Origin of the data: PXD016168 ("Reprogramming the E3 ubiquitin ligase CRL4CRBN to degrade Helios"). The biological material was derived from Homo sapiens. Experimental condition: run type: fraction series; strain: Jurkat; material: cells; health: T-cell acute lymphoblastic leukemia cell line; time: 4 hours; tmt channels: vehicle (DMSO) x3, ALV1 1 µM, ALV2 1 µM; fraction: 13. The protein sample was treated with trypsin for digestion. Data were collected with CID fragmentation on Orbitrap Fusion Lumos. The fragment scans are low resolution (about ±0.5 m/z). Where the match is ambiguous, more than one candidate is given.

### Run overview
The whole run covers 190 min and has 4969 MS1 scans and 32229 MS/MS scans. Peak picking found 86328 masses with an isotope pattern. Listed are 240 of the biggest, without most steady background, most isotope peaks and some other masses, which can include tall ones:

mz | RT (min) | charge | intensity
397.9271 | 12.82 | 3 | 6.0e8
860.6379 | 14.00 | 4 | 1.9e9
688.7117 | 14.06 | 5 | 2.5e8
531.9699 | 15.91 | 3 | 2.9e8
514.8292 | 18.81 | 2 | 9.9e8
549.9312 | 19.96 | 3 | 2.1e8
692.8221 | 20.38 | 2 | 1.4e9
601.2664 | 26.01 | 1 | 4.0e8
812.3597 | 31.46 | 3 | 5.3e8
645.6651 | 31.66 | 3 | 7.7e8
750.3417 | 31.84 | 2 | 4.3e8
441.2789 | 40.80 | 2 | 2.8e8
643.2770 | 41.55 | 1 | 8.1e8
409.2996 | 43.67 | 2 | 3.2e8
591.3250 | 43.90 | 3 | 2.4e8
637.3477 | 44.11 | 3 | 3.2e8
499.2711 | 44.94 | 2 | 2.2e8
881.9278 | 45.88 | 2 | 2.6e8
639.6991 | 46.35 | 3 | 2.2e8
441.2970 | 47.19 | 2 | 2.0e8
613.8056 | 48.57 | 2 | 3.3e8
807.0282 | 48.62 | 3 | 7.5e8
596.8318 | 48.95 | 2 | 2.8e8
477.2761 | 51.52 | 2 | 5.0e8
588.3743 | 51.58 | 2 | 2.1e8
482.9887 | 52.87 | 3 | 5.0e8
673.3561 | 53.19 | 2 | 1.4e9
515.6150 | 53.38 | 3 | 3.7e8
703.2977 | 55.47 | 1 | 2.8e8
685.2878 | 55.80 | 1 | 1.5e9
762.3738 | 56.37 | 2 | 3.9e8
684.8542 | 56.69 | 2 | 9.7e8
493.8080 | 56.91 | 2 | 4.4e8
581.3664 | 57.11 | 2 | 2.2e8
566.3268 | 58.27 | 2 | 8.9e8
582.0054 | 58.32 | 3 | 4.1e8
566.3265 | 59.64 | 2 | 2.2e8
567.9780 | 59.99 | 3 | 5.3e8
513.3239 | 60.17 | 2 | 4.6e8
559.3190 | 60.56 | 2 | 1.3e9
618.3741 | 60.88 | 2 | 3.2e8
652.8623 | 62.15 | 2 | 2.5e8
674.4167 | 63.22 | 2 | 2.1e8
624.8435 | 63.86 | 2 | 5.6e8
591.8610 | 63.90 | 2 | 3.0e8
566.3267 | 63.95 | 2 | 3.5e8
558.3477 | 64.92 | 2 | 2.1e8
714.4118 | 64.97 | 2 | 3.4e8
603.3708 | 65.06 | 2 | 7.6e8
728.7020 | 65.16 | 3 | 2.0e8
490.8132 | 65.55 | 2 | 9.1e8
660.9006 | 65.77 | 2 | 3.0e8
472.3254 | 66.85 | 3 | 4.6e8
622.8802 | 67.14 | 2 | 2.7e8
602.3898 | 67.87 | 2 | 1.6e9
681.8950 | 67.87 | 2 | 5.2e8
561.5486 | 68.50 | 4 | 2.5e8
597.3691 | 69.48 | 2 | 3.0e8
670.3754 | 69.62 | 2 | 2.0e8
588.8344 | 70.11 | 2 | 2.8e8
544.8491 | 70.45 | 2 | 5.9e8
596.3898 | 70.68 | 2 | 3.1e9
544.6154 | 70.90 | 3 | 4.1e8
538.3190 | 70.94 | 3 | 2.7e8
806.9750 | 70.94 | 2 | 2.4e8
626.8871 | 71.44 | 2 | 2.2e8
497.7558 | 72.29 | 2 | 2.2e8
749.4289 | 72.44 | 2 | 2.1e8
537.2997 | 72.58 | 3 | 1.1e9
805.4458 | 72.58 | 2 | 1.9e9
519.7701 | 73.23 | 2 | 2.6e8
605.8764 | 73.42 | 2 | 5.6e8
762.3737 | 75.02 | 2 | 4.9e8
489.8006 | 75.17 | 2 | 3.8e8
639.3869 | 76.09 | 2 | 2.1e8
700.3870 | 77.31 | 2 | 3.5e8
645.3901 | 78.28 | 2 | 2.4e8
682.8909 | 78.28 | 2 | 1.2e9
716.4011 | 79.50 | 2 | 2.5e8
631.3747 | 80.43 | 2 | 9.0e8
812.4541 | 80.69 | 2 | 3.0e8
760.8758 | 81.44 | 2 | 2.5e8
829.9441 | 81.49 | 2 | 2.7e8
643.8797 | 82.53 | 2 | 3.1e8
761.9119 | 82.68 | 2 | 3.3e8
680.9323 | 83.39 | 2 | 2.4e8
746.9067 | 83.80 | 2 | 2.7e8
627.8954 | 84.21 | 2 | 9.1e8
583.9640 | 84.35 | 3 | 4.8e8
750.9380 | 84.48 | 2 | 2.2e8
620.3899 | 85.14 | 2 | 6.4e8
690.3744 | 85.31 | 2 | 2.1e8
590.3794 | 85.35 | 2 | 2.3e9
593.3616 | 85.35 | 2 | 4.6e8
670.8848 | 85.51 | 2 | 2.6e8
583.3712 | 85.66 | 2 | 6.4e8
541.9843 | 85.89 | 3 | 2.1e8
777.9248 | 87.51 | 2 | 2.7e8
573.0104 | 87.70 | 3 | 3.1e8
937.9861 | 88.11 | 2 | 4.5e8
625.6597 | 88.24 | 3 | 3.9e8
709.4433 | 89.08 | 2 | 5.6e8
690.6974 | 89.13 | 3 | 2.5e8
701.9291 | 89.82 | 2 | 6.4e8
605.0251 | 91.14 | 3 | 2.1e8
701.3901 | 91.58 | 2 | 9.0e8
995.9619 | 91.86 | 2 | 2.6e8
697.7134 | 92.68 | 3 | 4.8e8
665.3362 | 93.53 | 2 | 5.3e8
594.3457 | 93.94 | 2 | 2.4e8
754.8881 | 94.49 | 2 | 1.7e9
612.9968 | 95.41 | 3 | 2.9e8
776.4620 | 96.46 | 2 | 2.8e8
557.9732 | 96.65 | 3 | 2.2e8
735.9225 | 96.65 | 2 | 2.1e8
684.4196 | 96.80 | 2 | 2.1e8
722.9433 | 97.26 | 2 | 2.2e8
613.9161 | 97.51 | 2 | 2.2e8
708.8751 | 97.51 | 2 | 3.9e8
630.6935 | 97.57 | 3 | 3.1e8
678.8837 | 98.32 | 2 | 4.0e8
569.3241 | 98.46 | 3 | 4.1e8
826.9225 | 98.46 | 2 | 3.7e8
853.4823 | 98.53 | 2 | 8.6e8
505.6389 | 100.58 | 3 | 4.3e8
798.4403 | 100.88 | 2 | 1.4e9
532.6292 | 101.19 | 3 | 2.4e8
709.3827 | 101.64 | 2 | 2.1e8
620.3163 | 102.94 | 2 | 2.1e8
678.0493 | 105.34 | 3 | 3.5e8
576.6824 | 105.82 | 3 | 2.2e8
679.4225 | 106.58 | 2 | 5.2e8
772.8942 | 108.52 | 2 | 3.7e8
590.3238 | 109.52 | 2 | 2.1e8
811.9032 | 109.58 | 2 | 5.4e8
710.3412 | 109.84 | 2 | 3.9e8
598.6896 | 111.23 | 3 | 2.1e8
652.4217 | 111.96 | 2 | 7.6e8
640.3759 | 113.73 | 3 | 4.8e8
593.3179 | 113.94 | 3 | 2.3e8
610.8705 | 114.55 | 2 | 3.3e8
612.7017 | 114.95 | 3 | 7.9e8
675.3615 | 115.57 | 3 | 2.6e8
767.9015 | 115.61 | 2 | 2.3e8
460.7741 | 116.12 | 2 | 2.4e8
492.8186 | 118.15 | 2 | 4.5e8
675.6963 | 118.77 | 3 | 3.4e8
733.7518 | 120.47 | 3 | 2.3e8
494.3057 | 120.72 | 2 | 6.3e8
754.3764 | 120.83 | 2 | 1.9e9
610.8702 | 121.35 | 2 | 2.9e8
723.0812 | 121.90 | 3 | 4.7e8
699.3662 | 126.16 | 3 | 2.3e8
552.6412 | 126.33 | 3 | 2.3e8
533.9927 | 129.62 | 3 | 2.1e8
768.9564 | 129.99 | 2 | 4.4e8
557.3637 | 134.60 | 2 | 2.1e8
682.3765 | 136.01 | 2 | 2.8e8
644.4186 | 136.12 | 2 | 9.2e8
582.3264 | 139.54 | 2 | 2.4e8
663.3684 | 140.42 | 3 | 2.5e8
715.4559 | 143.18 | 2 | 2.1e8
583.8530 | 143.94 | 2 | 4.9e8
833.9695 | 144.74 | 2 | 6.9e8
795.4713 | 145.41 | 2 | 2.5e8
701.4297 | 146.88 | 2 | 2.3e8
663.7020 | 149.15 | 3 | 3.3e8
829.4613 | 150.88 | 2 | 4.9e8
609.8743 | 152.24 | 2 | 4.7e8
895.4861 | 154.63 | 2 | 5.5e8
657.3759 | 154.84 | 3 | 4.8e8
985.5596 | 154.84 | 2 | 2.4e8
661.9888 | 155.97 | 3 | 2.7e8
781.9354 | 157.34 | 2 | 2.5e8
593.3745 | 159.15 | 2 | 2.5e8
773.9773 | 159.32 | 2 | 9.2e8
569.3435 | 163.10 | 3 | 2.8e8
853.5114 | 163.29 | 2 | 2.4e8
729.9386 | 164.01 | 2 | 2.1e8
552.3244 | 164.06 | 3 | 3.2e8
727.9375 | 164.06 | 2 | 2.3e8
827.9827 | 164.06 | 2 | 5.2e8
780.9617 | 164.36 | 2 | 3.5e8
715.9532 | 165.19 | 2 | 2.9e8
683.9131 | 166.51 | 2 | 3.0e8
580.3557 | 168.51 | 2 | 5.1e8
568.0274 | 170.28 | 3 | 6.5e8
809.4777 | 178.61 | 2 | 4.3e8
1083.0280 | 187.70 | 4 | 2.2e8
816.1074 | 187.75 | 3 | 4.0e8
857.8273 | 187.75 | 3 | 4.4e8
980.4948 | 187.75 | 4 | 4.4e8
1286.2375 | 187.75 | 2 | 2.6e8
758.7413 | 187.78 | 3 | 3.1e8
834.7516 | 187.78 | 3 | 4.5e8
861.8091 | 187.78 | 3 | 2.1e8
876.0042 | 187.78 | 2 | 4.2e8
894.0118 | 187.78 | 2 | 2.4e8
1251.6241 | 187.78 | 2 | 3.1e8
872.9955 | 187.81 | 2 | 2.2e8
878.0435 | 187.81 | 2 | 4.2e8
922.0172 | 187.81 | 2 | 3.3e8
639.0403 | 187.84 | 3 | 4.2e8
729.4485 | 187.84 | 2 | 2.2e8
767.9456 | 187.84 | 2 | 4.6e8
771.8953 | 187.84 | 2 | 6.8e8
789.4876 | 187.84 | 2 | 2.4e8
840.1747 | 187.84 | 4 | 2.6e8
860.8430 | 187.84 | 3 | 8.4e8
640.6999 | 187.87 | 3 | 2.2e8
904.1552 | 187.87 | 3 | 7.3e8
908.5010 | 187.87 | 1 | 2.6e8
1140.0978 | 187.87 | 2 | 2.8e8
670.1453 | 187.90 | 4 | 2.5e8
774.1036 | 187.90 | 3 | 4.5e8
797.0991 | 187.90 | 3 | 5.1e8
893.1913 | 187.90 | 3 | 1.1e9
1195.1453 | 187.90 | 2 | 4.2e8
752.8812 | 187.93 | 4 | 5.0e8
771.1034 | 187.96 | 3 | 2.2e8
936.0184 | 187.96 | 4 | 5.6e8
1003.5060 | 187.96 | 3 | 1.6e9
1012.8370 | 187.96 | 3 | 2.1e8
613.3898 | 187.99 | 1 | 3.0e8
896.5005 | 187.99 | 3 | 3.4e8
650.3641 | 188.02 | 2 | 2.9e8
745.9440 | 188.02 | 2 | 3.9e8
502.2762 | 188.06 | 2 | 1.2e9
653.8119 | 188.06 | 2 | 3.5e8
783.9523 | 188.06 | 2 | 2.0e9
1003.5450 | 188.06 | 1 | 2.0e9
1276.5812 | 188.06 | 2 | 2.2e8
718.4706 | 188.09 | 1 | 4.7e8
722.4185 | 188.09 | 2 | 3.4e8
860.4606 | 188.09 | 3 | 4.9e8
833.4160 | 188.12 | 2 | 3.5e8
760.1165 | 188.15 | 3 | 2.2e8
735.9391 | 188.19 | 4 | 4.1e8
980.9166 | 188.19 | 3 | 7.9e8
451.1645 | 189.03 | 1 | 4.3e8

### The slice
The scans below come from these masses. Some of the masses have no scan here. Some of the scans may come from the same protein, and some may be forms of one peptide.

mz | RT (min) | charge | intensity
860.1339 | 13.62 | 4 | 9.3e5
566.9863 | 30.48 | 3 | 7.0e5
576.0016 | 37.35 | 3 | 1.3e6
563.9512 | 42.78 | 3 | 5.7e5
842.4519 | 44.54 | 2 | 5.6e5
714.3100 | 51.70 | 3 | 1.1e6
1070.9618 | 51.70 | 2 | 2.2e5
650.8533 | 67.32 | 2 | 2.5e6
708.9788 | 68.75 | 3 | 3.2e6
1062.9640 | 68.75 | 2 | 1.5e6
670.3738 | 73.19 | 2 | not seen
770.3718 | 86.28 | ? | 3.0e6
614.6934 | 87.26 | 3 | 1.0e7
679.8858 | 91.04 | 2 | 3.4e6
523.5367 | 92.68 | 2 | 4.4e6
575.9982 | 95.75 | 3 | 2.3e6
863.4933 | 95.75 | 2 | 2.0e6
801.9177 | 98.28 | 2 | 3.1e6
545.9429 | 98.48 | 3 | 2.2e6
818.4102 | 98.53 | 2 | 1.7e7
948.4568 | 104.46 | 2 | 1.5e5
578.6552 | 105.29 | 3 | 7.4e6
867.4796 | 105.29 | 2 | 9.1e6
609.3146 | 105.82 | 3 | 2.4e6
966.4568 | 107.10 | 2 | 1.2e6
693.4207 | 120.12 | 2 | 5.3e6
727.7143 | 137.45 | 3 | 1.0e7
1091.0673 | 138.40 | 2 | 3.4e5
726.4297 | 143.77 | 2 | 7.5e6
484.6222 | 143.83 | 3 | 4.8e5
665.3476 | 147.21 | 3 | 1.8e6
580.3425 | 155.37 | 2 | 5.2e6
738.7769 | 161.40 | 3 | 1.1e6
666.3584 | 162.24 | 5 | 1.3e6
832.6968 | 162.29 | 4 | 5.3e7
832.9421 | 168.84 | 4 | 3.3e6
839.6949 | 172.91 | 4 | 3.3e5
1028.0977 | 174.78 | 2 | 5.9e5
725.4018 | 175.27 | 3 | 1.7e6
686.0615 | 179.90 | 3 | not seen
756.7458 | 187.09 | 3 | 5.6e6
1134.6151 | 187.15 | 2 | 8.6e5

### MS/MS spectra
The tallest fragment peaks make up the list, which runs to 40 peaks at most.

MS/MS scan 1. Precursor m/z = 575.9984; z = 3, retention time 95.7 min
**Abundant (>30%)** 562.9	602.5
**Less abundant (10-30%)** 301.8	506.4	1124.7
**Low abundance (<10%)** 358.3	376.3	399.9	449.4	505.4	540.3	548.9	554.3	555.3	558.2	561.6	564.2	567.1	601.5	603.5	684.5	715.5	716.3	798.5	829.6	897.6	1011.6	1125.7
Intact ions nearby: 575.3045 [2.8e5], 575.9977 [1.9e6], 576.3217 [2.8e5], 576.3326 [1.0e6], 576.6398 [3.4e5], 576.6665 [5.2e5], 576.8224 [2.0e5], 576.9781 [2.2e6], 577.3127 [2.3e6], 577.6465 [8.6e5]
Peptide: (+229.16)-EEPVNVNIPEK(+229.16) (99%)
Peak annotations: b8^2+ 562.9, y3 602.5, y3^2+ 301.8, b7^2+ 506.4, b8 1124.7, b6^2+ 449.4, b7 1011.6, y2 505.4, y3 M+1 603.5, y1 376.3, b5 798.5, b6 897.6, b8 M+1 1125.7, y5 829.6, y4 715.5, b4 684.5

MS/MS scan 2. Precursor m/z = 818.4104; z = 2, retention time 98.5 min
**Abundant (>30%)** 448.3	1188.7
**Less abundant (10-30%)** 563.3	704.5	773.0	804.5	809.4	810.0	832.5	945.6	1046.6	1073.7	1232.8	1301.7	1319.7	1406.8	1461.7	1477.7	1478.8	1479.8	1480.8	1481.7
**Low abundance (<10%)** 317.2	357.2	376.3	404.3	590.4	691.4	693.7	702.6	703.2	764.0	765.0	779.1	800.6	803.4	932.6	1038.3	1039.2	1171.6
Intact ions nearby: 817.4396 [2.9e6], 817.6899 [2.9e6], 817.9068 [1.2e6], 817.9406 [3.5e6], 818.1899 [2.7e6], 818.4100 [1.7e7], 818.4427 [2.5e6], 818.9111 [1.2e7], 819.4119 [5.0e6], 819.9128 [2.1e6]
Peptide: (+229.16)-SSWNQLQDLC(+57.02)R (99%)
Peak annotations: b8 1188.7, y3 448.3, y10 1319.7, b7 1073.7, b6 945.6, b5 832.5, y8 1046.6, precursor-H2O^2+ 809.4, b4 704.5, y6 804.5, y9 1232.8, b9 1301.7, y4 563.3, b10 1461.7, y5 691.4, b3 590.4, b2 404.3, b8-NH3 1171.6, y7 932.6, a2 376.3

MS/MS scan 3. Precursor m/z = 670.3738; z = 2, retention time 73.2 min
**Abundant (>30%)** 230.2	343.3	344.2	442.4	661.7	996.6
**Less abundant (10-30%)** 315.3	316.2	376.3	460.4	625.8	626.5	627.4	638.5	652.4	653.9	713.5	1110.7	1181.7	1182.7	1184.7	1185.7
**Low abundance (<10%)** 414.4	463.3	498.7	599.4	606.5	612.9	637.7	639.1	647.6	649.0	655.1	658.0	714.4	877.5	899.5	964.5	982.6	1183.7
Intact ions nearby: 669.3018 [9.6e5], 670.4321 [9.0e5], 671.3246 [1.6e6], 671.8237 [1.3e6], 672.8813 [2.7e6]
Peptide: (+229.16)-NPWSYSK(+229.16) (99%)
Peak annotations: y6 996.6, precursor-H2O^2+ 661.7, y4 713.5, y3 626.5, y1 376.3, b3 627.4, y2 463.3, b5 877.5, y5 899.5, b6 964.5, a3 599.4

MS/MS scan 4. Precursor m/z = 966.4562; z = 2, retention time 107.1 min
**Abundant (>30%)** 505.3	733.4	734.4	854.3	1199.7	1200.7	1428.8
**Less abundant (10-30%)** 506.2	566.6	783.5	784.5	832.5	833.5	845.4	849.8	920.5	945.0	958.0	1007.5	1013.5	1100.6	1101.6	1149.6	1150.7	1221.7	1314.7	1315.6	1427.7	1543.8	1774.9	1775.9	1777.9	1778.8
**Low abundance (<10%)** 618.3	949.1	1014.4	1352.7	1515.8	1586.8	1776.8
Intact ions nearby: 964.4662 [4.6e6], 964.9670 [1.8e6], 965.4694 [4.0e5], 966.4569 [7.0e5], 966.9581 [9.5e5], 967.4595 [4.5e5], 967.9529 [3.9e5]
Peptide: (+229.16)-C(+57.02)DIDVSTEAMYAATR (90%)
Peak annotations: b4 733.4, b2 505.3, b4 M+1 734.4, y11 1199.7, b2 M+1 506.2, b5 832.5, y7 783.5, y10 1100.6, y13 1427.7, y9 1013.5, b8 1149.6, y12 1314.7, b3 618.3, y9 M+1 1014.4

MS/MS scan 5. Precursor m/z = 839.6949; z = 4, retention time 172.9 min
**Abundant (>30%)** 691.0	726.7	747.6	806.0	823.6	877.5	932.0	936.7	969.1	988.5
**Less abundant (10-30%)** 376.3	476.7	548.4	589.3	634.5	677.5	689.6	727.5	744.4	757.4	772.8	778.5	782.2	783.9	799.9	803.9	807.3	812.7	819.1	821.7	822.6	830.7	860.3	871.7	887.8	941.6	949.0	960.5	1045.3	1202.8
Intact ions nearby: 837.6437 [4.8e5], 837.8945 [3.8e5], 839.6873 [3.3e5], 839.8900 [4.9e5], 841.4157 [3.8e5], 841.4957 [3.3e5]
Peptide: (+229.16)-FVIHPESNNLIIIET(+27.99)DHNAYTEATK(+229.16) (75%); (+229.16)-FVIHPESNNLIIIETDHNAYT(+27.99)EATK(+229.16) (10%); something unlisted (15%)
Peak annotations (first sequence): b4 726.7, b10^2+ 691.0, b19^3+ 806.0, y21^3+ 877.5, y14^2+ 932.0, b11^2+ 747.6, b5 823.6, y15^2+ 988.5, b12^2+ 803.9, y5 778.5, b9^2+ 634.5, b17^3+ 744.4, y16^2+ 1045.3, y1 376.3, y4 677.5, y6 941.6, b3 589.3, b20^3+ or b13^2+ 860.3, y12^2+ 819.1, y19^2+ 1202.8, y3 548.4

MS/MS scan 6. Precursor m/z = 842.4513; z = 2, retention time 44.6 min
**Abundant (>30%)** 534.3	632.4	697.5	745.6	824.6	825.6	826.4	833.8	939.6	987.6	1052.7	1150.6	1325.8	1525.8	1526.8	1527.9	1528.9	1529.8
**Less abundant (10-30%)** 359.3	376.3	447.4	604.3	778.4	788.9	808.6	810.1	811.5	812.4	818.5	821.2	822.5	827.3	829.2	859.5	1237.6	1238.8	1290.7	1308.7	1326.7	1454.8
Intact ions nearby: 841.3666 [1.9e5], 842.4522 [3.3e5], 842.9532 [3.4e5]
Peptide: (+229.16)-ESGELNQYSAK(+229.16) (99%)
Peak annotations: precursor-H2O^2+ 833.8, y10 1325.8, b4 632.4, y7 1052.7, y4 697.5, y6 939.6, y3 534.3, b7 987.6, b5 745.6, b8 1150.6, y9 1238.8, b9 1237.6, b6 859.5, y1 376.3, b10 1308.7, b1 359.3, y2 447.4, a4 604.3, y10 M+1 1326.7, b10-H2O 1290.7

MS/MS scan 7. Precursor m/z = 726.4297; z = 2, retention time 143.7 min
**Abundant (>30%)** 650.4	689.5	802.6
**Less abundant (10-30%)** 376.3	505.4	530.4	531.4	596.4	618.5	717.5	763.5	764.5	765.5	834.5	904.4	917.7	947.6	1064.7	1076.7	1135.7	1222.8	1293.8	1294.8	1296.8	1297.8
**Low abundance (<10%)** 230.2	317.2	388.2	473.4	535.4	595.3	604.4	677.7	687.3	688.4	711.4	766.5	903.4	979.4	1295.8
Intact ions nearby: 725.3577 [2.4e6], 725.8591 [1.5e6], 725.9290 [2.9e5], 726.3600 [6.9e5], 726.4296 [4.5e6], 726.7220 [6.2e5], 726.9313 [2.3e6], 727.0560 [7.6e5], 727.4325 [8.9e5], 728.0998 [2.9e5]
Peptide: (+229.16)-SAFDIALEK(+229.16) (99%)
Peak annotations: b4 650.4, y5 802.6, y4 689.5, y1 376.3, b8 1076.7, precursor-H2O^2+ 717.5, b5 763.5, b6 834.5, y3 618.5, b7 947.6, y2 505.4, y6 917.7, b5 M+1 764.5, y7 1064.7, y8 1135.7, b3 535.4, b2 388.2, b1 317.2

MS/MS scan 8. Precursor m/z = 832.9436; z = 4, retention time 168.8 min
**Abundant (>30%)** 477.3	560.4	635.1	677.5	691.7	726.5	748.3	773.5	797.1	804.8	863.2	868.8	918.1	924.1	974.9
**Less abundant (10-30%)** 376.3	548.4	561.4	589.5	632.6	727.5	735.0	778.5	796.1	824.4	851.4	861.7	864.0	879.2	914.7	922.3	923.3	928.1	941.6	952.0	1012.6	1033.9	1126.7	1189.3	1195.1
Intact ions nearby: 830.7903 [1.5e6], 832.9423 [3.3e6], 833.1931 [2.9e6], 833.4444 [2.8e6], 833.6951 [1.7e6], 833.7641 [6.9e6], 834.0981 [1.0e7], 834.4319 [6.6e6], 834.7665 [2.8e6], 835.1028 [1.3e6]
Peptide: (+229.16)-FVIHPESNN(+0.98)LIIIETDHNAYTEATK(+229.16) (45%); (+229.16)-FVIHPESN(+0.98)NLIIIETDHNAYTEATK(+229.16) (45%)
Peak annotations (first sequence): y21^3+ 868.8, b10^2+ 691.7, b19^3+ 797.1, b4 726.5, b11^2+ 748.3, y15^2+ 974.9, b12^2+ or y12^2+ 804.8, b9^2+ 635.1, y14^2+ 918.1, y2 477.3, y4 677.5, b18^3+ 773.5, b4 M+1 727.5, b3 589.5, y6 941.6, y13^2+ 861.7, y5 778.5, y9^2+ 632.6, b20^3+ 851.4, b19^2+ 1195.1, b16^2+ 1033.9, y3 548.4, b22^3+ 928.1, y19^2+ 1189.3, y8 1126.7, y7 1012.6, y1 376.3, y23^3+ or b23^3+ 952.0

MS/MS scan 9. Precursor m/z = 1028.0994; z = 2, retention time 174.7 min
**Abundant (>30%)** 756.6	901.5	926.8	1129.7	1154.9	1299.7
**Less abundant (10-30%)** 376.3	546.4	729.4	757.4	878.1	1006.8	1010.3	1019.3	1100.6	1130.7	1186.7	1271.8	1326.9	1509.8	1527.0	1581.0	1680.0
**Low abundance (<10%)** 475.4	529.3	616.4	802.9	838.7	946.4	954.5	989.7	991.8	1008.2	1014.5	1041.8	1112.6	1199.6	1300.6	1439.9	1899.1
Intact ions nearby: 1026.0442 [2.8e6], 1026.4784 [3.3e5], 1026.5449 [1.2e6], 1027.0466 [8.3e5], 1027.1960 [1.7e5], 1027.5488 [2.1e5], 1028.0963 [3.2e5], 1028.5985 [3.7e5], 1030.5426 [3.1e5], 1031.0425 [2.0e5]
Peptide: (+229.16)-NGQSLGDLDGIPIAVK(+229.16) (99%)
Peak annotations: y5 756.6, b9 1129.7, y7 926.8, b11 1299.7, b7 901.5, y9 1154.9, y1 376.3, b15 1680.0, b10 1186.7, y3 546.4, a11 1271.8, b13 1509.8, precursor-H2O^2+ 1019.3, y5 M+1 757.4, y11 1326.9, y13 1527.0, b14 1581.0, b9 M+1 1130.7, b5 729.4, b8 1014.5, y8 1041.8, b9-NH3 1112.6, b11 M+1 1300.6, b3 529.3, y2 475.4, y12 1439.9, b4 616.4

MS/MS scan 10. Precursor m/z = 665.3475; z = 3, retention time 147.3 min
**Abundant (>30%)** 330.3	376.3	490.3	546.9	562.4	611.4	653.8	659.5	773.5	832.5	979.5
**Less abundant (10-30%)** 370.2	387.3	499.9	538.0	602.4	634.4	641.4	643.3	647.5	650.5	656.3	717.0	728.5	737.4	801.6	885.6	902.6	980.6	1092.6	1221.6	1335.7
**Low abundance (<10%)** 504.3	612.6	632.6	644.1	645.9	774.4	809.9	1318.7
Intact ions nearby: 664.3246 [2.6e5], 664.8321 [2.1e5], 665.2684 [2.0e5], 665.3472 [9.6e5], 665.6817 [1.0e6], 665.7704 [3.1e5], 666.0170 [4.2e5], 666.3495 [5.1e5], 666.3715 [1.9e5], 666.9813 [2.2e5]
Peptide: (+229.16)-ESQEEFLENPWK(+229.16) (99%)
Peak annotations: b7^2+ 546.9, y3 659.5, y3^2+ 330.3, b6 979.5, b8^2+ 611.4, y1 376.3, b6^2+ 490.3, b5 832.5, y2 562.4, y4 773.5, y4^2+ 387.3, b8 1221.6, b9 1335.7, b7 1092.6, b10^2+ 717.0, y5-NH3 885.6, y3-H2O 641.4, b6 M+1 980.6, y5 902.6, b8-H2O^2+ 602.4, b7-H2O^2+ 538.0, b9-NH3 1318.7, y4 M+1 774.4

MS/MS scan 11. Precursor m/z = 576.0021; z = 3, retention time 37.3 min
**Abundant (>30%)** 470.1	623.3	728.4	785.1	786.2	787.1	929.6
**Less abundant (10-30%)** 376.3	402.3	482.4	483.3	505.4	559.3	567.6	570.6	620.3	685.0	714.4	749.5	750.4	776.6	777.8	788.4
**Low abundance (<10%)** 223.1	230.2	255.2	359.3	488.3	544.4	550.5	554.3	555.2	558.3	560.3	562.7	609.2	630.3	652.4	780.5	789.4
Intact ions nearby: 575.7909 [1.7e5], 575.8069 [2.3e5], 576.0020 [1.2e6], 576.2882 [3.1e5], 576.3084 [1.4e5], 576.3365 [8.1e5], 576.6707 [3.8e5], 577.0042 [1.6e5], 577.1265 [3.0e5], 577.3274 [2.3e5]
Peptide: (+229.16)-EENGEVK(+229.16)PLPR (99%)
Peak annotations: b7^2+ 623.3, b9^2+ 728.4, y6^2+ 470.1, y9^2+ 620.3, b10^2+ 776.6, y4 482.4, b5 788.4, b2 488.3, y2-NH3 255.2, b1 359.3, y8^2+ 562.7

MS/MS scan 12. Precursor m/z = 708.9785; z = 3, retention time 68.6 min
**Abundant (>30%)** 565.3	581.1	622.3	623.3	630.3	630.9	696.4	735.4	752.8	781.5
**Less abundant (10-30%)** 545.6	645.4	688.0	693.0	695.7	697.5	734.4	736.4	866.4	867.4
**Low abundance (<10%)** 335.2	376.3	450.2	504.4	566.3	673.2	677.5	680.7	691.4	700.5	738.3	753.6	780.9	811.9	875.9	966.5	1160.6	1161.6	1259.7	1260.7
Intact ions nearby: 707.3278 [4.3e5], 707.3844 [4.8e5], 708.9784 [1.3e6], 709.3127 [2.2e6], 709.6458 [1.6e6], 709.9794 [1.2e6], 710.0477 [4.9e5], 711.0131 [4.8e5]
Peptide: (+229.16)-GTGC(+57.02)EPEEAVMIGDDC(+57.02)R (99%)
Peak annotations: y5 622.3, b9^2+ 581.1, b12^2+ 752.8, b10^2+ 630.3, y5 M+1 623.3, y4 565.3, y6 735.4, y7 866.4, b11^2+ 695.7, b8^2+ 545.6, y6 M+1 736.4, b5 734.4, y4 M+1 566.3, b13^2+ 780.9, b10 1259.7, b9 1160.6, y3 450.2, b9 M+1 1161.6, y2 335.2

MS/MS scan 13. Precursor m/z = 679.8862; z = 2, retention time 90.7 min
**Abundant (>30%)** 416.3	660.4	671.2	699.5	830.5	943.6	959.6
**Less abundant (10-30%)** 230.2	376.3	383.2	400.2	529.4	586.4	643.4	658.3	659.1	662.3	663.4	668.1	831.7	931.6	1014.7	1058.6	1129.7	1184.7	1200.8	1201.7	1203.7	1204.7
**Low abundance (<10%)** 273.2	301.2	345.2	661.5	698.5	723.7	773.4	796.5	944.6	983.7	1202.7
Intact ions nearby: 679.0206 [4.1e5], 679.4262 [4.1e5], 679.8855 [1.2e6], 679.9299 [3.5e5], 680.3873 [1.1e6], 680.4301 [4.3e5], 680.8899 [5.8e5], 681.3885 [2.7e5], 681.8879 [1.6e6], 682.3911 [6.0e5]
Peptide: (+229.16)-ADIGLPYPQR (99%)
Peak annotations: y8 943.6, b2 416.3, b5 699.5, b7 959.6, y5 660.4, precursor-H2O^2+ 671.2, y7 830.5, b4 586.4, y3-NH3 383.2, y9 1058.6, b3 529.4, b9 1184.7, y7 M+1 831.7, y5-NH3 643.4, a7 931.6, y3 400.2, y5 M+1 661.5, b1 301.2, y6 773.4, a1 273.2, y8 M+1 944.6, b6 796.5

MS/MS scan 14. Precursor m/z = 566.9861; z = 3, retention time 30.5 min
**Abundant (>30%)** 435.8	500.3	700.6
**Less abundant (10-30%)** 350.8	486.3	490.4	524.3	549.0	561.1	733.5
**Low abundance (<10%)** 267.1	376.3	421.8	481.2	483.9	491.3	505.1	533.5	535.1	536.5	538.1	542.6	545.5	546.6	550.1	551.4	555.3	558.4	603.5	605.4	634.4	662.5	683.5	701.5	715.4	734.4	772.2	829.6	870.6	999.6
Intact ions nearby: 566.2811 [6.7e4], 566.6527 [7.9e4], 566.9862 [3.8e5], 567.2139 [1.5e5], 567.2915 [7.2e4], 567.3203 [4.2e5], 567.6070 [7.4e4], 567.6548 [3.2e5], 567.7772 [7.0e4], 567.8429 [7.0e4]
Peptide: (+229.16)-DSTTVHEPINK(+229.16) (99%)
Peak annotations: b7^2+ 500.3, y4 700.6, b6^2+ 435.8, b5 733.5, y2 490.4, b8^2+ 549.0, y4^2+ 350.8, precursor-H2O^3+ 561.1, y7-H2O^2+ 524.3, b7 999.6, y5 829.6, b6 870.6, y6^2+ 483.9, b9^2+ 605.4, y1 376.3, b10^2+ 662.5, y4 M+1 701.5, y3 603.5, b4 634.4, y2 M+1 491.3, b5-H2O 715.4, b5 M+1 734.4

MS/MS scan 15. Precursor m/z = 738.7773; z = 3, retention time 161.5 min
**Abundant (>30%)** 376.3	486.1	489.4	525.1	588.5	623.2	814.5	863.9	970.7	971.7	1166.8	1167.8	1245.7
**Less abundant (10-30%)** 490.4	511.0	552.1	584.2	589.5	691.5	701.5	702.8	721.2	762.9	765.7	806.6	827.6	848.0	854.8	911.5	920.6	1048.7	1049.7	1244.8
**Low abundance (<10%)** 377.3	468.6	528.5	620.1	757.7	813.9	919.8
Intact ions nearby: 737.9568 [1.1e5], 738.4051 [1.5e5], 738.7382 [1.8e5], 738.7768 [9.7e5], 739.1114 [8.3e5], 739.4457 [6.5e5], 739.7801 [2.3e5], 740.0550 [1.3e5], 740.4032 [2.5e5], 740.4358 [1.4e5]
Peptide: IEDYGLK(+229.16)PVPGDLVLK(+229.16) (99%)
Peak annotations: y7^2+ 486.1, b9^2+ 623.2, b14^2+ 863.9, y2 489.4, y7 970.7, b7^2+ 525.1, y3 588.5, y9 1166.8, y1 376.3, b7 1048.7, y9^2+ 584.2, b9 1244.8, y10^2+ 762.9, y12^2+ 848.0, y2 M+1 490.4, y4 701.5, b13^2+ 813.9, y1 M+1 377.3, y13^3+ 620.1, b12^2+ 757.7

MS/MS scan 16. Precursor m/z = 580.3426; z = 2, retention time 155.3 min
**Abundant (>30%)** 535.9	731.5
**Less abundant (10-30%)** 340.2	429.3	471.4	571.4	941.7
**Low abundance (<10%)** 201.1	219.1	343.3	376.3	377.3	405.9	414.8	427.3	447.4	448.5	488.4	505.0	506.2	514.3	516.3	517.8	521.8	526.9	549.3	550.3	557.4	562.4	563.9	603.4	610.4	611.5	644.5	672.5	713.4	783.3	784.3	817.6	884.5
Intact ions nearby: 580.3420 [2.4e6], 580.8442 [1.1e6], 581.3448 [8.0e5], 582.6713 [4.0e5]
Peptide: (+229.16)-LTISSPLEA (99%)
Peak annotations: b5 731.5, y4 429.3, b7 941.7, precursor-H2O^2+ 571.4, b3 557.4, b4 644.5, y5 516.3, y2-H2O 201.1, y2 219.1, b1 343.3

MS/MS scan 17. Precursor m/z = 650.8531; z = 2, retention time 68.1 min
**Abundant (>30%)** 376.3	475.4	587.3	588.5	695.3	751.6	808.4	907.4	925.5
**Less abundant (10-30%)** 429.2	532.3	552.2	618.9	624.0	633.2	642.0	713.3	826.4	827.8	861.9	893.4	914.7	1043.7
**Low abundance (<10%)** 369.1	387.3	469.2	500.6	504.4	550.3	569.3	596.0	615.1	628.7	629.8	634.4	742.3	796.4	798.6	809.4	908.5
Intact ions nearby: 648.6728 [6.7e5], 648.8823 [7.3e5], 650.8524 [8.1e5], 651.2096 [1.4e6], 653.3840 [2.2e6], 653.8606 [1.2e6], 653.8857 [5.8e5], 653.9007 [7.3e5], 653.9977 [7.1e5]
Peptide: EQEYYLVK(+229.16) (99%)
Peak annotations: y1 376.3, y2 475.4, y3 588.5, b6-H2O 808.4, b7-H2O 907.4, y4 751.6, b5-H2O 695.3, b7 925.5, b4-H2O 532.3, precursor-H2O^2+ 642.0, b6 826.4, b5 713.3, y5 914.7, y6 1043.7, b3-H2O 369.1, b3 387.3, b4 550.3

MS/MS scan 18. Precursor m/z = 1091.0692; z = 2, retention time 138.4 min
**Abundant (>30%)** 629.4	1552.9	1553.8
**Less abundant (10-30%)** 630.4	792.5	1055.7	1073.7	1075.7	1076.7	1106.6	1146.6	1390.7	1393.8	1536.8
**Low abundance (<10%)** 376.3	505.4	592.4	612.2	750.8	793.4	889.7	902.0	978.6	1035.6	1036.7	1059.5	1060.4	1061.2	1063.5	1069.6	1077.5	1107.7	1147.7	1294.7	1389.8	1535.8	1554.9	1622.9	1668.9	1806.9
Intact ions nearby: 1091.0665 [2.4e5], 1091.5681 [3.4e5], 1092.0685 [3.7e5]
Peptide: (+229.16)-LGNN(+0.98)C(+57.02)VFAPADVTSEK(+229.16) (90%)
Peak annotations: b4 629.4, y12 1552.9, b4 M+1 630.4, y8 1075.7, y5 792.5, y8 M+1 1076.7, y9 1146.6, b8 1106.6, b8 M+1 1107.7, b7 1035.6, b11 1389.8, y9 M+1 1147.7, b7 M+1 1036.7, y3 592.4, y2 505.4, y12-NH3 1535.8, y7 978.6, y1 376.3

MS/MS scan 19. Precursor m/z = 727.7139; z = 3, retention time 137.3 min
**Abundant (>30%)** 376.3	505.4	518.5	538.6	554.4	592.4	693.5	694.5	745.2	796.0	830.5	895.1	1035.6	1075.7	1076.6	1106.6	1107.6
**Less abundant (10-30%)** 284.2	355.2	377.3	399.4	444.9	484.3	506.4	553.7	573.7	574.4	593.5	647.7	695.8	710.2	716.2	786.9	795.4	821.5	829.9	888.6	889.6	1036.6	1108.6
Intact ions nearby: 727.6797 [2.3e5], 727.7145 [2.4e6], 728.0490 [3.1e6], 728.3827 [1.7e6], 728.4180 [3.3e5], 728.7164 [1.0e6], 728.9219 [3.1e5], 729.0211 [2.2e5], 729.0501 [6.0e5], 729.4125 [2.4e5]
Peptide: (+229.16)-LGN(+0.98)NC(+57.02)VFAPADVTSEK(+229.16) (45%); (+229.16)-LGNN(+0.98)C(+57.02)VFAPADVTSEK(+229.16) (40%); something unlisted (15%)
Peak annotations (first sequence): y8^2+ 538.6, b8 1106.6, y4 693.5, y3 592.4, y2 505.4, b12^2+ 745.2, y1 376.3, y8 1075.7, b7 1035.6, y4 M+1 694.5, b8^2+ 553.7, b6 888.6, b6^2+ 444.9, b11^2+ 695.8, y3 M+1 593.5, b13^2+ 795.4, y2 M+1 506.4, b14-H2O^2+ 829.9, y10^2+ 647.7, y9^2+ 573.7, y1 M+1 377.3

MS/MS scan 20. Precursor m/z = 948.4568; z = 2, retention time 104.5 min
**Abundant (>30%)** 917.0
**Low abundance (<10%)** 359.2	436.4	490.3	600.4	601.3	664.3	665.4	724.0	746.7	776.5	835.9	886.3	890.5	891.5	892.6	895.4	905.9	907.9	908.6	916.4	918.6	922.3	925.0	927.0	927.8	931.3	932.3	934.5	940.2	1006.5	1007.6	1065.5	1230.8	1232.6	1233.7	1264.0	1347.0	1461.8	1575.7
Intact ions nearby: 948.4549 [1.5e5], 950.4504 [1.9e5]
Peptide: (+229.16)-EMLTADNLDIDNM(+15.99)R (90%)
Peak annotations: precursor-NH3^2+ 940.2, b6 890.5, b9 1232.6, y8 1006.5, y5 664.3, y3 436.4, b1 359.2, b2 490.3

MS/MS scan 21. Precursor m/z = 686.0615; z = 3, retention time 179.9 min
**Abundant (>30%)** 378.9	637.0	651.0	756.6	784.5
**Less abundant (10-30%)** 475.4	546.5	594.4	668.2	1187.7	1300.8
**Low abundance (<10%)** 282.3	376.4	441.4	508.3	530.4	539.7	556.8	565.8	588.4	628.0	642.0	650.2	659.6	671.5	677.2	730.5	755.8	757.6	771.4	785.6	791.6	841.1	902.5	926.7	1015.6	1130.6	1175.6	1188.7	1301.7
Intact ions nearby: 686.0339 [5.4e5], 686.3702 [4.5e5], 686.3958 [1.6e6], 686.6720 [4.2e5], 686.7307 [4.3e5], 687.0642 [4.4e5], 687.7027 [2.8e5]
Against scan 9, this peptide measures about 0.98 Da heavier. Shared peaks include scan 9's y1, y2, y3, y5 and y7.
Peptide: (+229.16)-N(+0.98)GQSLGDLDGIPIAVK(+229.16) (90%); (+229.16)-NGQ(+0.98)SLGDLDGIPIAVK(+229.16) (5%)
Peak annotations (first sequence): b11^2+ 651.0, y5 756.6, y5^2+ 378.9, b11 1300.8, b10^2+ 594.4, y3 546.5, b10 1187.7, y2 475.4, y5 M+1 757.6, b15^2+ 841.1, y1 376.4, b14^2+ 791.6, b11 M+1 1301.7, b8^2+ 508.3, b11-H2O^2+ 642.0, b9-H2O^2+ 556.8, b3 530.4, y4 659.6, b5 730.5, b7 902.5, b9^2+ 565.8, b9 1130.6, b10 M+1 1188.7, b8 1015.6, y7 926.7

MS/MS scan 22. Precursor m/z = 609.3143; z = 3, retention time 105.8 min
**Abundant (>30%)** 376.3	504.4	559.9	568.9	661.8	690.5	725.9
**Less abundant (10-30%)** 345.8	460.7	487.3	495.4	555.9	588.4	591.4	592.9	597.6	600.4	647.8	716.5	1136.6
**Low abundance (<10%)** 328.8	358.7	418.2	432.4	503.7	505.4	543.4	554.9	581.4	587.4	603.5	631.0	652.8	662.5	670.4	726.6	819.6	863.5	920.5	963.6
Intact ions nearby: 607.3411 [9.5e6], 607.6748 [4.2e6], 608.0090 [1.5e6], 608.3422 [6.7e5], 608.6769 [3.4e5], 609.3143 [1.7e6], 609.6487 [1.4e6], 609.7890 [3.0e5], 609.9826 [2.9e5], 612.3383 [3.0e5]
Peptide: (+229.16)-DHSFFGSEWQK(+229.16) (99%)
Peak annotations: b8^2+ 568.9, y2 504.4, b10^2+ 725.9, y1 376.3, b9^2+ 661.8, b8-H2O^2+ 559.9, y3 690.5, b7-H2O^2+ 495.4, b4 716.5, b8 1136.6, y3^2+ 345.8, b6^2+ 460.7, y7^2+ 555.9, b5^2+ 432.4, y4 819.6, b9-H2O^2+ 652.8, precursor-H2O^3+ 603.5, b5 863.5, y6 963.6, y2 M+1 505.4, b6 920.5, b4^2+ 358.7

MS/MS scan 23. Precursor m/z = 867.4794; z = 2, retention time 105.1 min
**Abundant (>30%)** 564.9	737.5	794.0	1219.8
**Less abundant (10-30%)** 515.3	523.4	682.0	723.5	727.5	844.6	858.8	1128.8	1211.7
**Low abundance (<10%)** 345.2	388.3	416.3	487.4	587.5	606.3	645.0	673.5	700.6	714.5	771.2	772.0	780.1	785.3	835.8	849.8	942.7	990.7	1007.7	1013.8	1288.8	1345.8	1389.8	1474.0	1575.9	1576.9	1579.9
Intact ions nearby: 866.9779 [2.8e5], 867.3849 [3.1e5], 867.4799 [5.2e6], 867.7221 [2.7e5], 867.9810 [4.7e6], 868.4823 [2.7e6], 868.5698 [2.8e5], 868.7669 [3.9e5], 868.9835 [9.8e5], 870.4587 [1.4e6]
Peptide: (+229.16)-DAVPDQQLDFK(+229.16) (99%)
Peak annotations: y8 1219.8, b3 515.3, y2 523.4, precursor-H2O^2+ 858.8, b9 1211.7, b5 727.5, b2 416.3, y6 1007.7, b1 345.2, a3 487.4, y10 1389.8, y6-NH3 990.7, a2 388.3

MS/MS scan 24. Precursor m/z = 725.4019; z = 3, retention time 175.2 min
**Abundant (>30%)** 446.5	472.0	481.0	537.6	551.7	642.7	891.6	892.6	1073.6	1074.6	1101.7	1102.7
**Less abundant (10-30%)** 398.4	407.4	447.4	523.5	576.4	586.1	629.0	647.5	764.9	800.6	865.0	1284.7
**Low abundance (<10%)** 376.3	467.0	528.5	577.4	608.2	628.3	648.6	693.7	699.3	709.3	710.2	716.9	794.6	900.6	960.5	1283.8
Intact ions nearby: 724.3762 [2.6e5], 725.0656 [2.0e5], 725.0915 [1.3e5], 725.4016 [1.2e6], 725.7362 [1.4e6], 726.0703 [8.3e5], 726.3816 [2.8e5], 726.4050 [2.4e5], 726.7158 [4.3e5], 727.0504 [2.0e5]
Peptide: (+229.16)-ETEHSFIPLPFAEAK(+229.16) (99%)
Peak annotations: b7^2+ 537.6, b9^2+ 642.7, y6^2+ 446.5, y8^2+ 551.7, y6 891.6, y8 1101.7, b6^2+ 481.0, b7 1073.6, b8^2+ 586.1, y2 447.4, b5^2+ 407.4, y4 647.5, y3 576.4, b11^2+ 764.9, y1 376.3, y9^2+ 608.2, b9 1283.8, y5 794.6, b7-H2O^2+ 528.5, b6 960.5

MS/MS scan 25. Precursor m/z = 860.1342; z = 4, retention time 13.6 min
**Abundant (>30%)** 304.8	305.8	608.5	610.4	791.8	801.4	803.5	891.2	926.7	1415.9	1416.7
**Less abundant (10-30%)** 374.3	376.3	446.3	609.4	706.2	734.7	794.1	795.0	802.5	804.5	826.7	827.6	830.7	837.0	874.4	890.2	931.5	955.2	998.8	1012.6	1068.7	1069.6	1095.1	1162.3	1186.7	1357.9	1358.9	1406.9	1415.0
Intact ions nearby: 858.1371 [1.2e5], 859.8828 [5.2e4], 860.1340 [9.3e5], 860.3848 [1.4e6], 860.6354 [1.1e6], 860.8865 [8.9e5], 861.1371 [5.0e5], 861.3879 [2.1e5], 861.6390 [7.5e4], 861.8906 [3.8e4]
Peptide: unassigned

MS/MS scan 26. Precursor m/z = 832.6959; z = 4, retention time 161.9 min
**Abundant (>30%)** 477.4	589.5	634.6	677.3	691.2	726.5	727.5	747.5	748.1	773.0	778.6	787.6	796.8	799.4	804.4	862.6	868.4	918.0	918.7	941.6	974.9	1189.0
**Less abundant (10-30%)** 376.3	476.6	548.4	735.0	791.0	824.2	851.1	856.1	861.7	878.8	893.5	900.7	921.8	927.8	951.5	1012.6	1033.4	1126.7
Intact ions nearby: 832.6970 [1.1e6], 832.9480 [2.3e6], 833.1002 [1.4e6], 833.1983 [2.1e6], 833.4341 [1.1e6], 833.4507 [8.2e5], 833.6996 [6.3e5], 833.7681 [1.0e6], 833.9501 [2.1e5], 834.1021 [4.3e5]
Peptide: (+229.16)-FVIHPESNNLIIIETDHNAYTEATK(+229.16) (98%)
Peak annotations: b4 726.5, b10^2+ 691.2, b19^3+ 796.8, y21^3+ 868.4, b18^3+ 773.0, y15^2+ 974.9, b9^2+ 634.6, y4 677.3, y5 778.6, y19^2+ 1189.0, b11^2+ 747.5, b4 M+1 727.5, y6 941.6, b3 589.5, y2 477.4, y14^2+ 918.0, y13^2+ 861.7, y3 548.4, y7 1012.6, b16^2+ 1033.4, b23^3+ or y23^3+ 951.5, b17^3+ 735.0, y1 376.3, y8 1126.7, b22^3+ 927.8, b20^3+ 851.1

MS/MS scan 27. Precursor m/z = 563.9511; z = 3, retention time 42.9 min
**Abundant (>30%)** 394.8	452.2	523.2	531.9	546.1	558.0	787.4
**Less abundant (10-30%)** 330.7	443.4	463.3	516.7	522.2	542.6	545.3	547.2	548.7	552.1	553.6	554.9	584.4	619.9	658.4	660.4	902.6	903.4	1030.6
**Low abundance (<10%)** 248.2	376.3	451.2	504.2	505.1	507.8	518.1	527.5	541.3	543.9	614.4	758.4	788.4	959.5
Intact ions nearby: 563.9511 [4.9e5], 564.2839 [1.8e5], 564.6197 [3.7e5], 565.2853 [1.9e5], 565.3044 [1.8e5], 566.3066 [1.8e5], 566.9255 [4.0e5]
Peptide: (+229.16)-DLSLEN(+0.98)GAHAYNR (99%)
Peak annotations: y4 523.2, y3 452.2, precursor-H2O^3+ 558.0, y7^2+ 394.8, b5 787.4, b6 902.6, b4 658.4, y5^2+ 330.7, y5 660.4, b9^2+ 584.4, b3 545.3, b8 1030.6, y9^2+ 516.7, b10^2+ 619.9, b12^2+ 758.4, b7 959.5

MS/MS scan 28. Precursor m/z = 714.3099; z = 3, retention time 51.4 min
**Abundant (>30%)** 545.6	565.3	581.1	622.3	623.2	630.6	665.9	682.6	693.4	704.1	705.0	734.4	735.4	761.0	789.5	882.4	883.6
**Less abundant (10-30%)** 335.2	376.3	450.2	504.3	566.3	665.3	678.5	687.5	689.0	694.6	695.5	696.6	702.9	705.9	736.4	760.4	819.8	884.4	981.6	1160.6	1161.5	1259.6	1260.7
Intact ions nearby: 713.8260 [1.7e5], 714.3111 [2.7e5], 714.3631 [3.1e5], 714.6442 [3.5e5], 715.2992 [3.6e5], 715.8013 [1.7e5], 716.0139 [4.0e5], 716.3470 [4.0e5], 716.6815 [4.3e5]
Against scan 12, the neutral mass is about 15.99 Da heavier. Recurring here: scan 12's b9^2+, b10, b10^2+, y2, y3, y4, y5 and y6. Moved by the same mass: that scan's y7 to 882.4.
Peptide: (+229.16)-GTGC(+57.02)EPEEAVM(+15.99)IGDDC(+57.02)R (99%)
Peak annotations: b9^2+ 581.1, y5 622.3, b11^2+ or y12^2+ 704.1, b10^2+ 630.6, y6 735.4, y7 882.4, y4 565.3, b5 734.4, y5 M+1 623.2, b8^2+ 545.6, y6 M+1 736.4, y4 M+1 566.3, y2 335.2, b9 1160.6, y8 981.6, b10 1259.6, y3 450.2

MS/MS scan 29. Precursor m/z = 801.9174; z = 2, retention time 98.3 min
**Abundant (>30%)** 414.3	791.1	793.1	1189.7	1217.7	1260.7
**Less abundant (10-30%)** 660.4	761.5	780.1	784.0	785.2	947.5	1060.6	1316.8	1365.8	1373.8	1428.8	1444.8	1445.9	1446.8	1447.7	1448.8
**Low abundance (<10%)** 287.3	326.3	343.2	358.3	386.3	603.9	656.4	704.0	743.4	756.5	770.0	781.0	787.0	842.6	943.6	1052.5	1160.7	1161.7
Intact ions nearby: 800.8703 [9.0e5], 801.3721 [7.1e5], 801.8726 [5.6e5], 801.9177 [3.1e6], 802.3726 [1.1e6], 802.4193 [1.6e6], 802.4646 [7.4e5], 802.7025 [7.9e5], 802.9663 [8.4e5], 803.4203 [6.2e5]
Peptide: (+229.16)-GVGGC(+57.02)TWLEAPAR (99%)
Peak annotations: b9 1189.7, y4 414.3, y11 1217.7, b10 1260.7, precursor-H2O^2+ 793.1, b8 1060.6, b5 660.4, b7 947.5, b6 761.5, y12 1316.8, b12 1428.8, b2 386.3, a2 358.3, y3-NH3 326.3, y7 842.6, y8 943.6, y10 1160.7, b1 287.3, y6 656.4, y3 343.2, b6-H2O 743.4

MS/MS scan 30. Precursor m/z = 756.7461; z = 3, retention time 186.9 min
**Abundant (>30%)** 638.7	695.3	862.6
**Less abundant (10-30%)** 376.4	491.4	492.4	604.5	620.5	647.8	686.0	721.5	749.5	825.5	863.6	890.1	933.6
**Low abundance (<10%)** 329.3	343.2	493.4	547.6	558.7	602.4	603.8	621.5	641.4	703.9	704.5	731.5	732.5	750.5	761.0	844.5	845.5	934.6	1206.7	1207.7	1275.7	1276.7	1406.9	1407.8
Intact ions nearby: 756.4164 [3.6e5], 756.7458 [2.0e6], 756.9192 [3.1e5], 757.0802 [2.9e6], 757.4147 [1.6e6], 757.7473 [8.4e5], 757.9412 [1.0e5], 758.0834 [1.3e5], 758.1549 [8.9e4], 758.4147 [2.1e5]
Peptide: (+229.16)-VYPSGTVC(+57.02)LSILEEDK(+229.16) (99%)
Peak annotations: b11-H2O^2+ 695.3, b10-H2O^2+ 638.7, y5 862.6, y2 491.4, y3 620.5, y4 749.5, y5 M+1 863.6, y1 376.4, b10^2+ 647.8, b7 933.6, y4-H2O 731.5, b9^2+ 603.8, y3 M+1 621.5, b8^2+ 547.6, b10-H2O 1275.7, y4 M+1 750.5, y5-H2O 844.5, b11 1406.9, b9 1206.7, b1 329.3, y3-H2O 602.4, b11^2+ 703.9

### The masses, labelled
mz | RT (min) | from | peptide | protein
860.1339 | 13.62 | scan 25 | not assigned | -
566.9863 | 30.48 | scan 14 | (+229.16)-DSTTVHEPINK(+229.16) | QRSL1
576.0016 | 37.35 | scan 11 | (+229.16)-EENGEVK(+229.16)PLPR | RSBN1L
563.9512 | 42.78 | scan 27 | (+229.16)-DLSLEN(+0.98)GAHAYNR | DNMT1
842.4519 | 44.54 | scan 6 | (+229.16)-ESGELNQYSAK(+229.16) | EIF3I
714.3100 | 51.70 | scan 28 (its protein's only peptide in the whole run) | (+229.16)-GTGC(+57.02)EPEEAVM(+15.99)IGDDC(+57.02)R | HDHD2 (rests on one peptide)
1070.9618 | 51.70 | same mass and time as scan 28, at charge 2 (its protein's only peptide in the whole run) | (+229.16)-GTGC(+57.02)EPEEAVM(+15.99)IGDDC(+57.02)R | HDHD2 (rests on one peptide)
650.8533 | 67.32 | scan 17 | EQEYYLVK(+229.16) | SUV39H1
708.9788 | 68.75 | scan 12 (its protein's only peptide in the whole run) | (+229.16)-GTGC(+57.02)EPEEAVMIGDDC(+57.02)R | HDHD2 (rests on one peptide)
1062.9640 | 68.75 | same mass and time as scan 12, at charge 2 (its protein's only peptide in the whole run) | (+229.16)-GTGC(+57.02)EPEEAVMIGDDC(+57.02)R | HDHD2 (rests on one peptide)
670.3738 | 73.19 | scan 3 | (+229.16)-NPWSYSK(+229.16) | QRSL1
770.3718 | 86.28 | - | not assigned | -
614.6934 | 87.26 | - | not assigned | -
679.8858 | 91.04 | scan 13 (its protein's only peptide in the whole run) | (+229.16)-ADIGLPYPQR | ZZZ3 (rests on one peptide)
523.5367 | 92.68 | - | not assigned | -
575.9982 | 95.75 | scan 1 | (+229.16)-EEPVNVNIPEK(+229.16) | RSBN1L
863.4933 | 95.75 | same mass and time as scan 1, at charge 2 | (+229.16)-EEPVNVNIPEK(+229.16) | RSBN1L
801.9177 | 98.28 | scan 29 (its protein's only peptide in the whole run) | (+229.16)-GVGGC(+57.02)TWLEAPAR | YDJC (rests on one peptide)
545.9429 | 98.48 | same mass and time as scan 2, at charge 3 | (+229.16)-SSWNQLQDLC(+57.02)R | SUV39H1
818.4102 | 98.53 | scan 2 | (+229.16)-SSWNQLQDLC(+57.02)R | SUV39H1
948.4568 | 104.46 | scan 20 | (+229.16)-EMLTADNLDIDNM(+15.99)R | PUS7
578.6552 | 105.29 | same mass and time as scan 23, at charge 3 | (+229.16)-DAVPDQQLDFK(+229.16) | DHX57
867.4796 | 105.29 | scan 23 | (+229.16)-DAVPDQQLDFK(+229.16) | DHX57
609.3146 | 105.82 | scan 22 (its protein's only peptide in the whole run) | (+229.16)-DHSFFGSEWQK(+229.16) | SKAP1 (rests on one peptide)
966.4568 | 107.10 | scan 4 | (+229.16)-C(+57.02)DIDVSTEAMYAATR | QRSL1
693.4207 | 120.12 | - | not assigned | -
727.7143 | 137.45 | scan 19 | (+229.16)-LGN(+0.98)NC(+57.02)VFAPADVTSEK(+229.16) (site uncertain) | HSD17B10
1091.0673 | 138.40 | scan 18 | (+229.16)-LGNN(+0.98)C(+57.02)VFAPADVTSEK(+229.16) | HSD17B10
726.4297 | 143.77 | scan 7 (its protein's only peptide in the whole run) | (+229.16)-SAFDIALEK(+229.16) | GABPB2 (rests on one peptide)
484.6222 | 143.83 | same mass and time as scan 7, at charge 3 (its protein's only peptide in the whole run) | (+229.16)-SAFDIALEK(+229.16) | GABPB2 (rests on one peptide)
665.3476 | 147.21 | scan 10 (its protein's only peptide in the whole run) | (+229.16)-ESQEEFLENPWK(+229.16) | NKAP (rests on one peptide)
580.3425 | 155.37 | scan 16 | (+229.16)-LTISSPLEA | SF3B3
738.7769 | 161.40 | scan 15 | IEDYGLK(+229.16)PVPGDLVLK(+229.16) | PUS7
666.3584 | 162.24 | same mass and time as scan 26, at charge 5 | (+229.16)-FVIHPESNNLIIIETDHNAYTEATK(+229.16) | SF3B3
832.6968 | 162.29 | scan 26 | (+229.16)-FVIHPESNNLIIIETDHNAYTEATK(+229.16) | SF3B3
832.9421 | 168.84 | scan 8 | (+229.16)-FVIHPESNN(+0.98)LIIIETDHNAYTEATK(+229.16) (site uncertain) | SF3B3
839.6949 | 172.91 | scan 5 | (+229.16)-FVIHPESNNLIIIET(+27.99)DHNAYTEATK(+229.16) (uncertain) | SF3B3, if the peptide is right
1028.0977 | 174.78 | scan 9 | (+229.16)-NGQSLGDLDGIPIAVK(+229.16) | QRSL1
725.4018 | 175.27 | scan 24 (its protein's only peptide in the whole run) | (+229.16)-ETEHSFIPLPFAEAK(+229.16) | CEP295 (rests on one peptide)
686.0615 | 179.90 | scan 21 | (+229.16)-N(+0.98)GQSLGDLDGIPIAVK(+229.16) (site uncertain) | QRSL1
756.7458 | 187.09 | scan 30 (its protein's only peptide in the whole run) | (+229.16)-VYPSGTVC(+57.02)LSILEEDK(+229.16) | UBE2I (rests on one peptide)
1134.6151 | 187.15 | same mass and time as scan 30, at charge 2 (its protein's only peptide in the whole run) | (+229.16)-VYPSGTVC(+57.02)LSILEEDK(+229.16) | UBE2I (rests on one peptide)

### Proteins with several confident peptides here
- Scans 1 and 11: 2 peptides of Lysine-specific demethylase RSBN1L (RSBN1L, Q6PCB5). These scans cover residues 185-195 and 764-774 of its 846 residues.
- Scans 2 and 17: 2 peptides of Histone-lysine N-methyltransferase SUV39H1 (SUV39H1, O43463). These scans cover residues 14-24 and 56-63 of its 412 residues.
- Scans 3, 4, 9, 14 and 21: 4 peptides of Glutamyl-tRNA(Gln) amidotransferase subunit A, mitochondrial (QRSL1, Q9H0R6). These scans cover residues 61-76, 140-146, 254-264 and 351-365 of its 528 residues.
- Scans 8, 16 and 26: 2 peptides of Splicing factor 3B subunit 3 (SF3B3, Q15393). These scans cover residues 152-160 and 788-812 of its 1217 residues. Scan 5 may belong here too.
- Scans 15 and 20: 2 peptides of Pseudouridylate synthase 7 homolog (PUS7, Q96PZ0). These scans cover residues 492-507 and 549-562 of its 661 residues.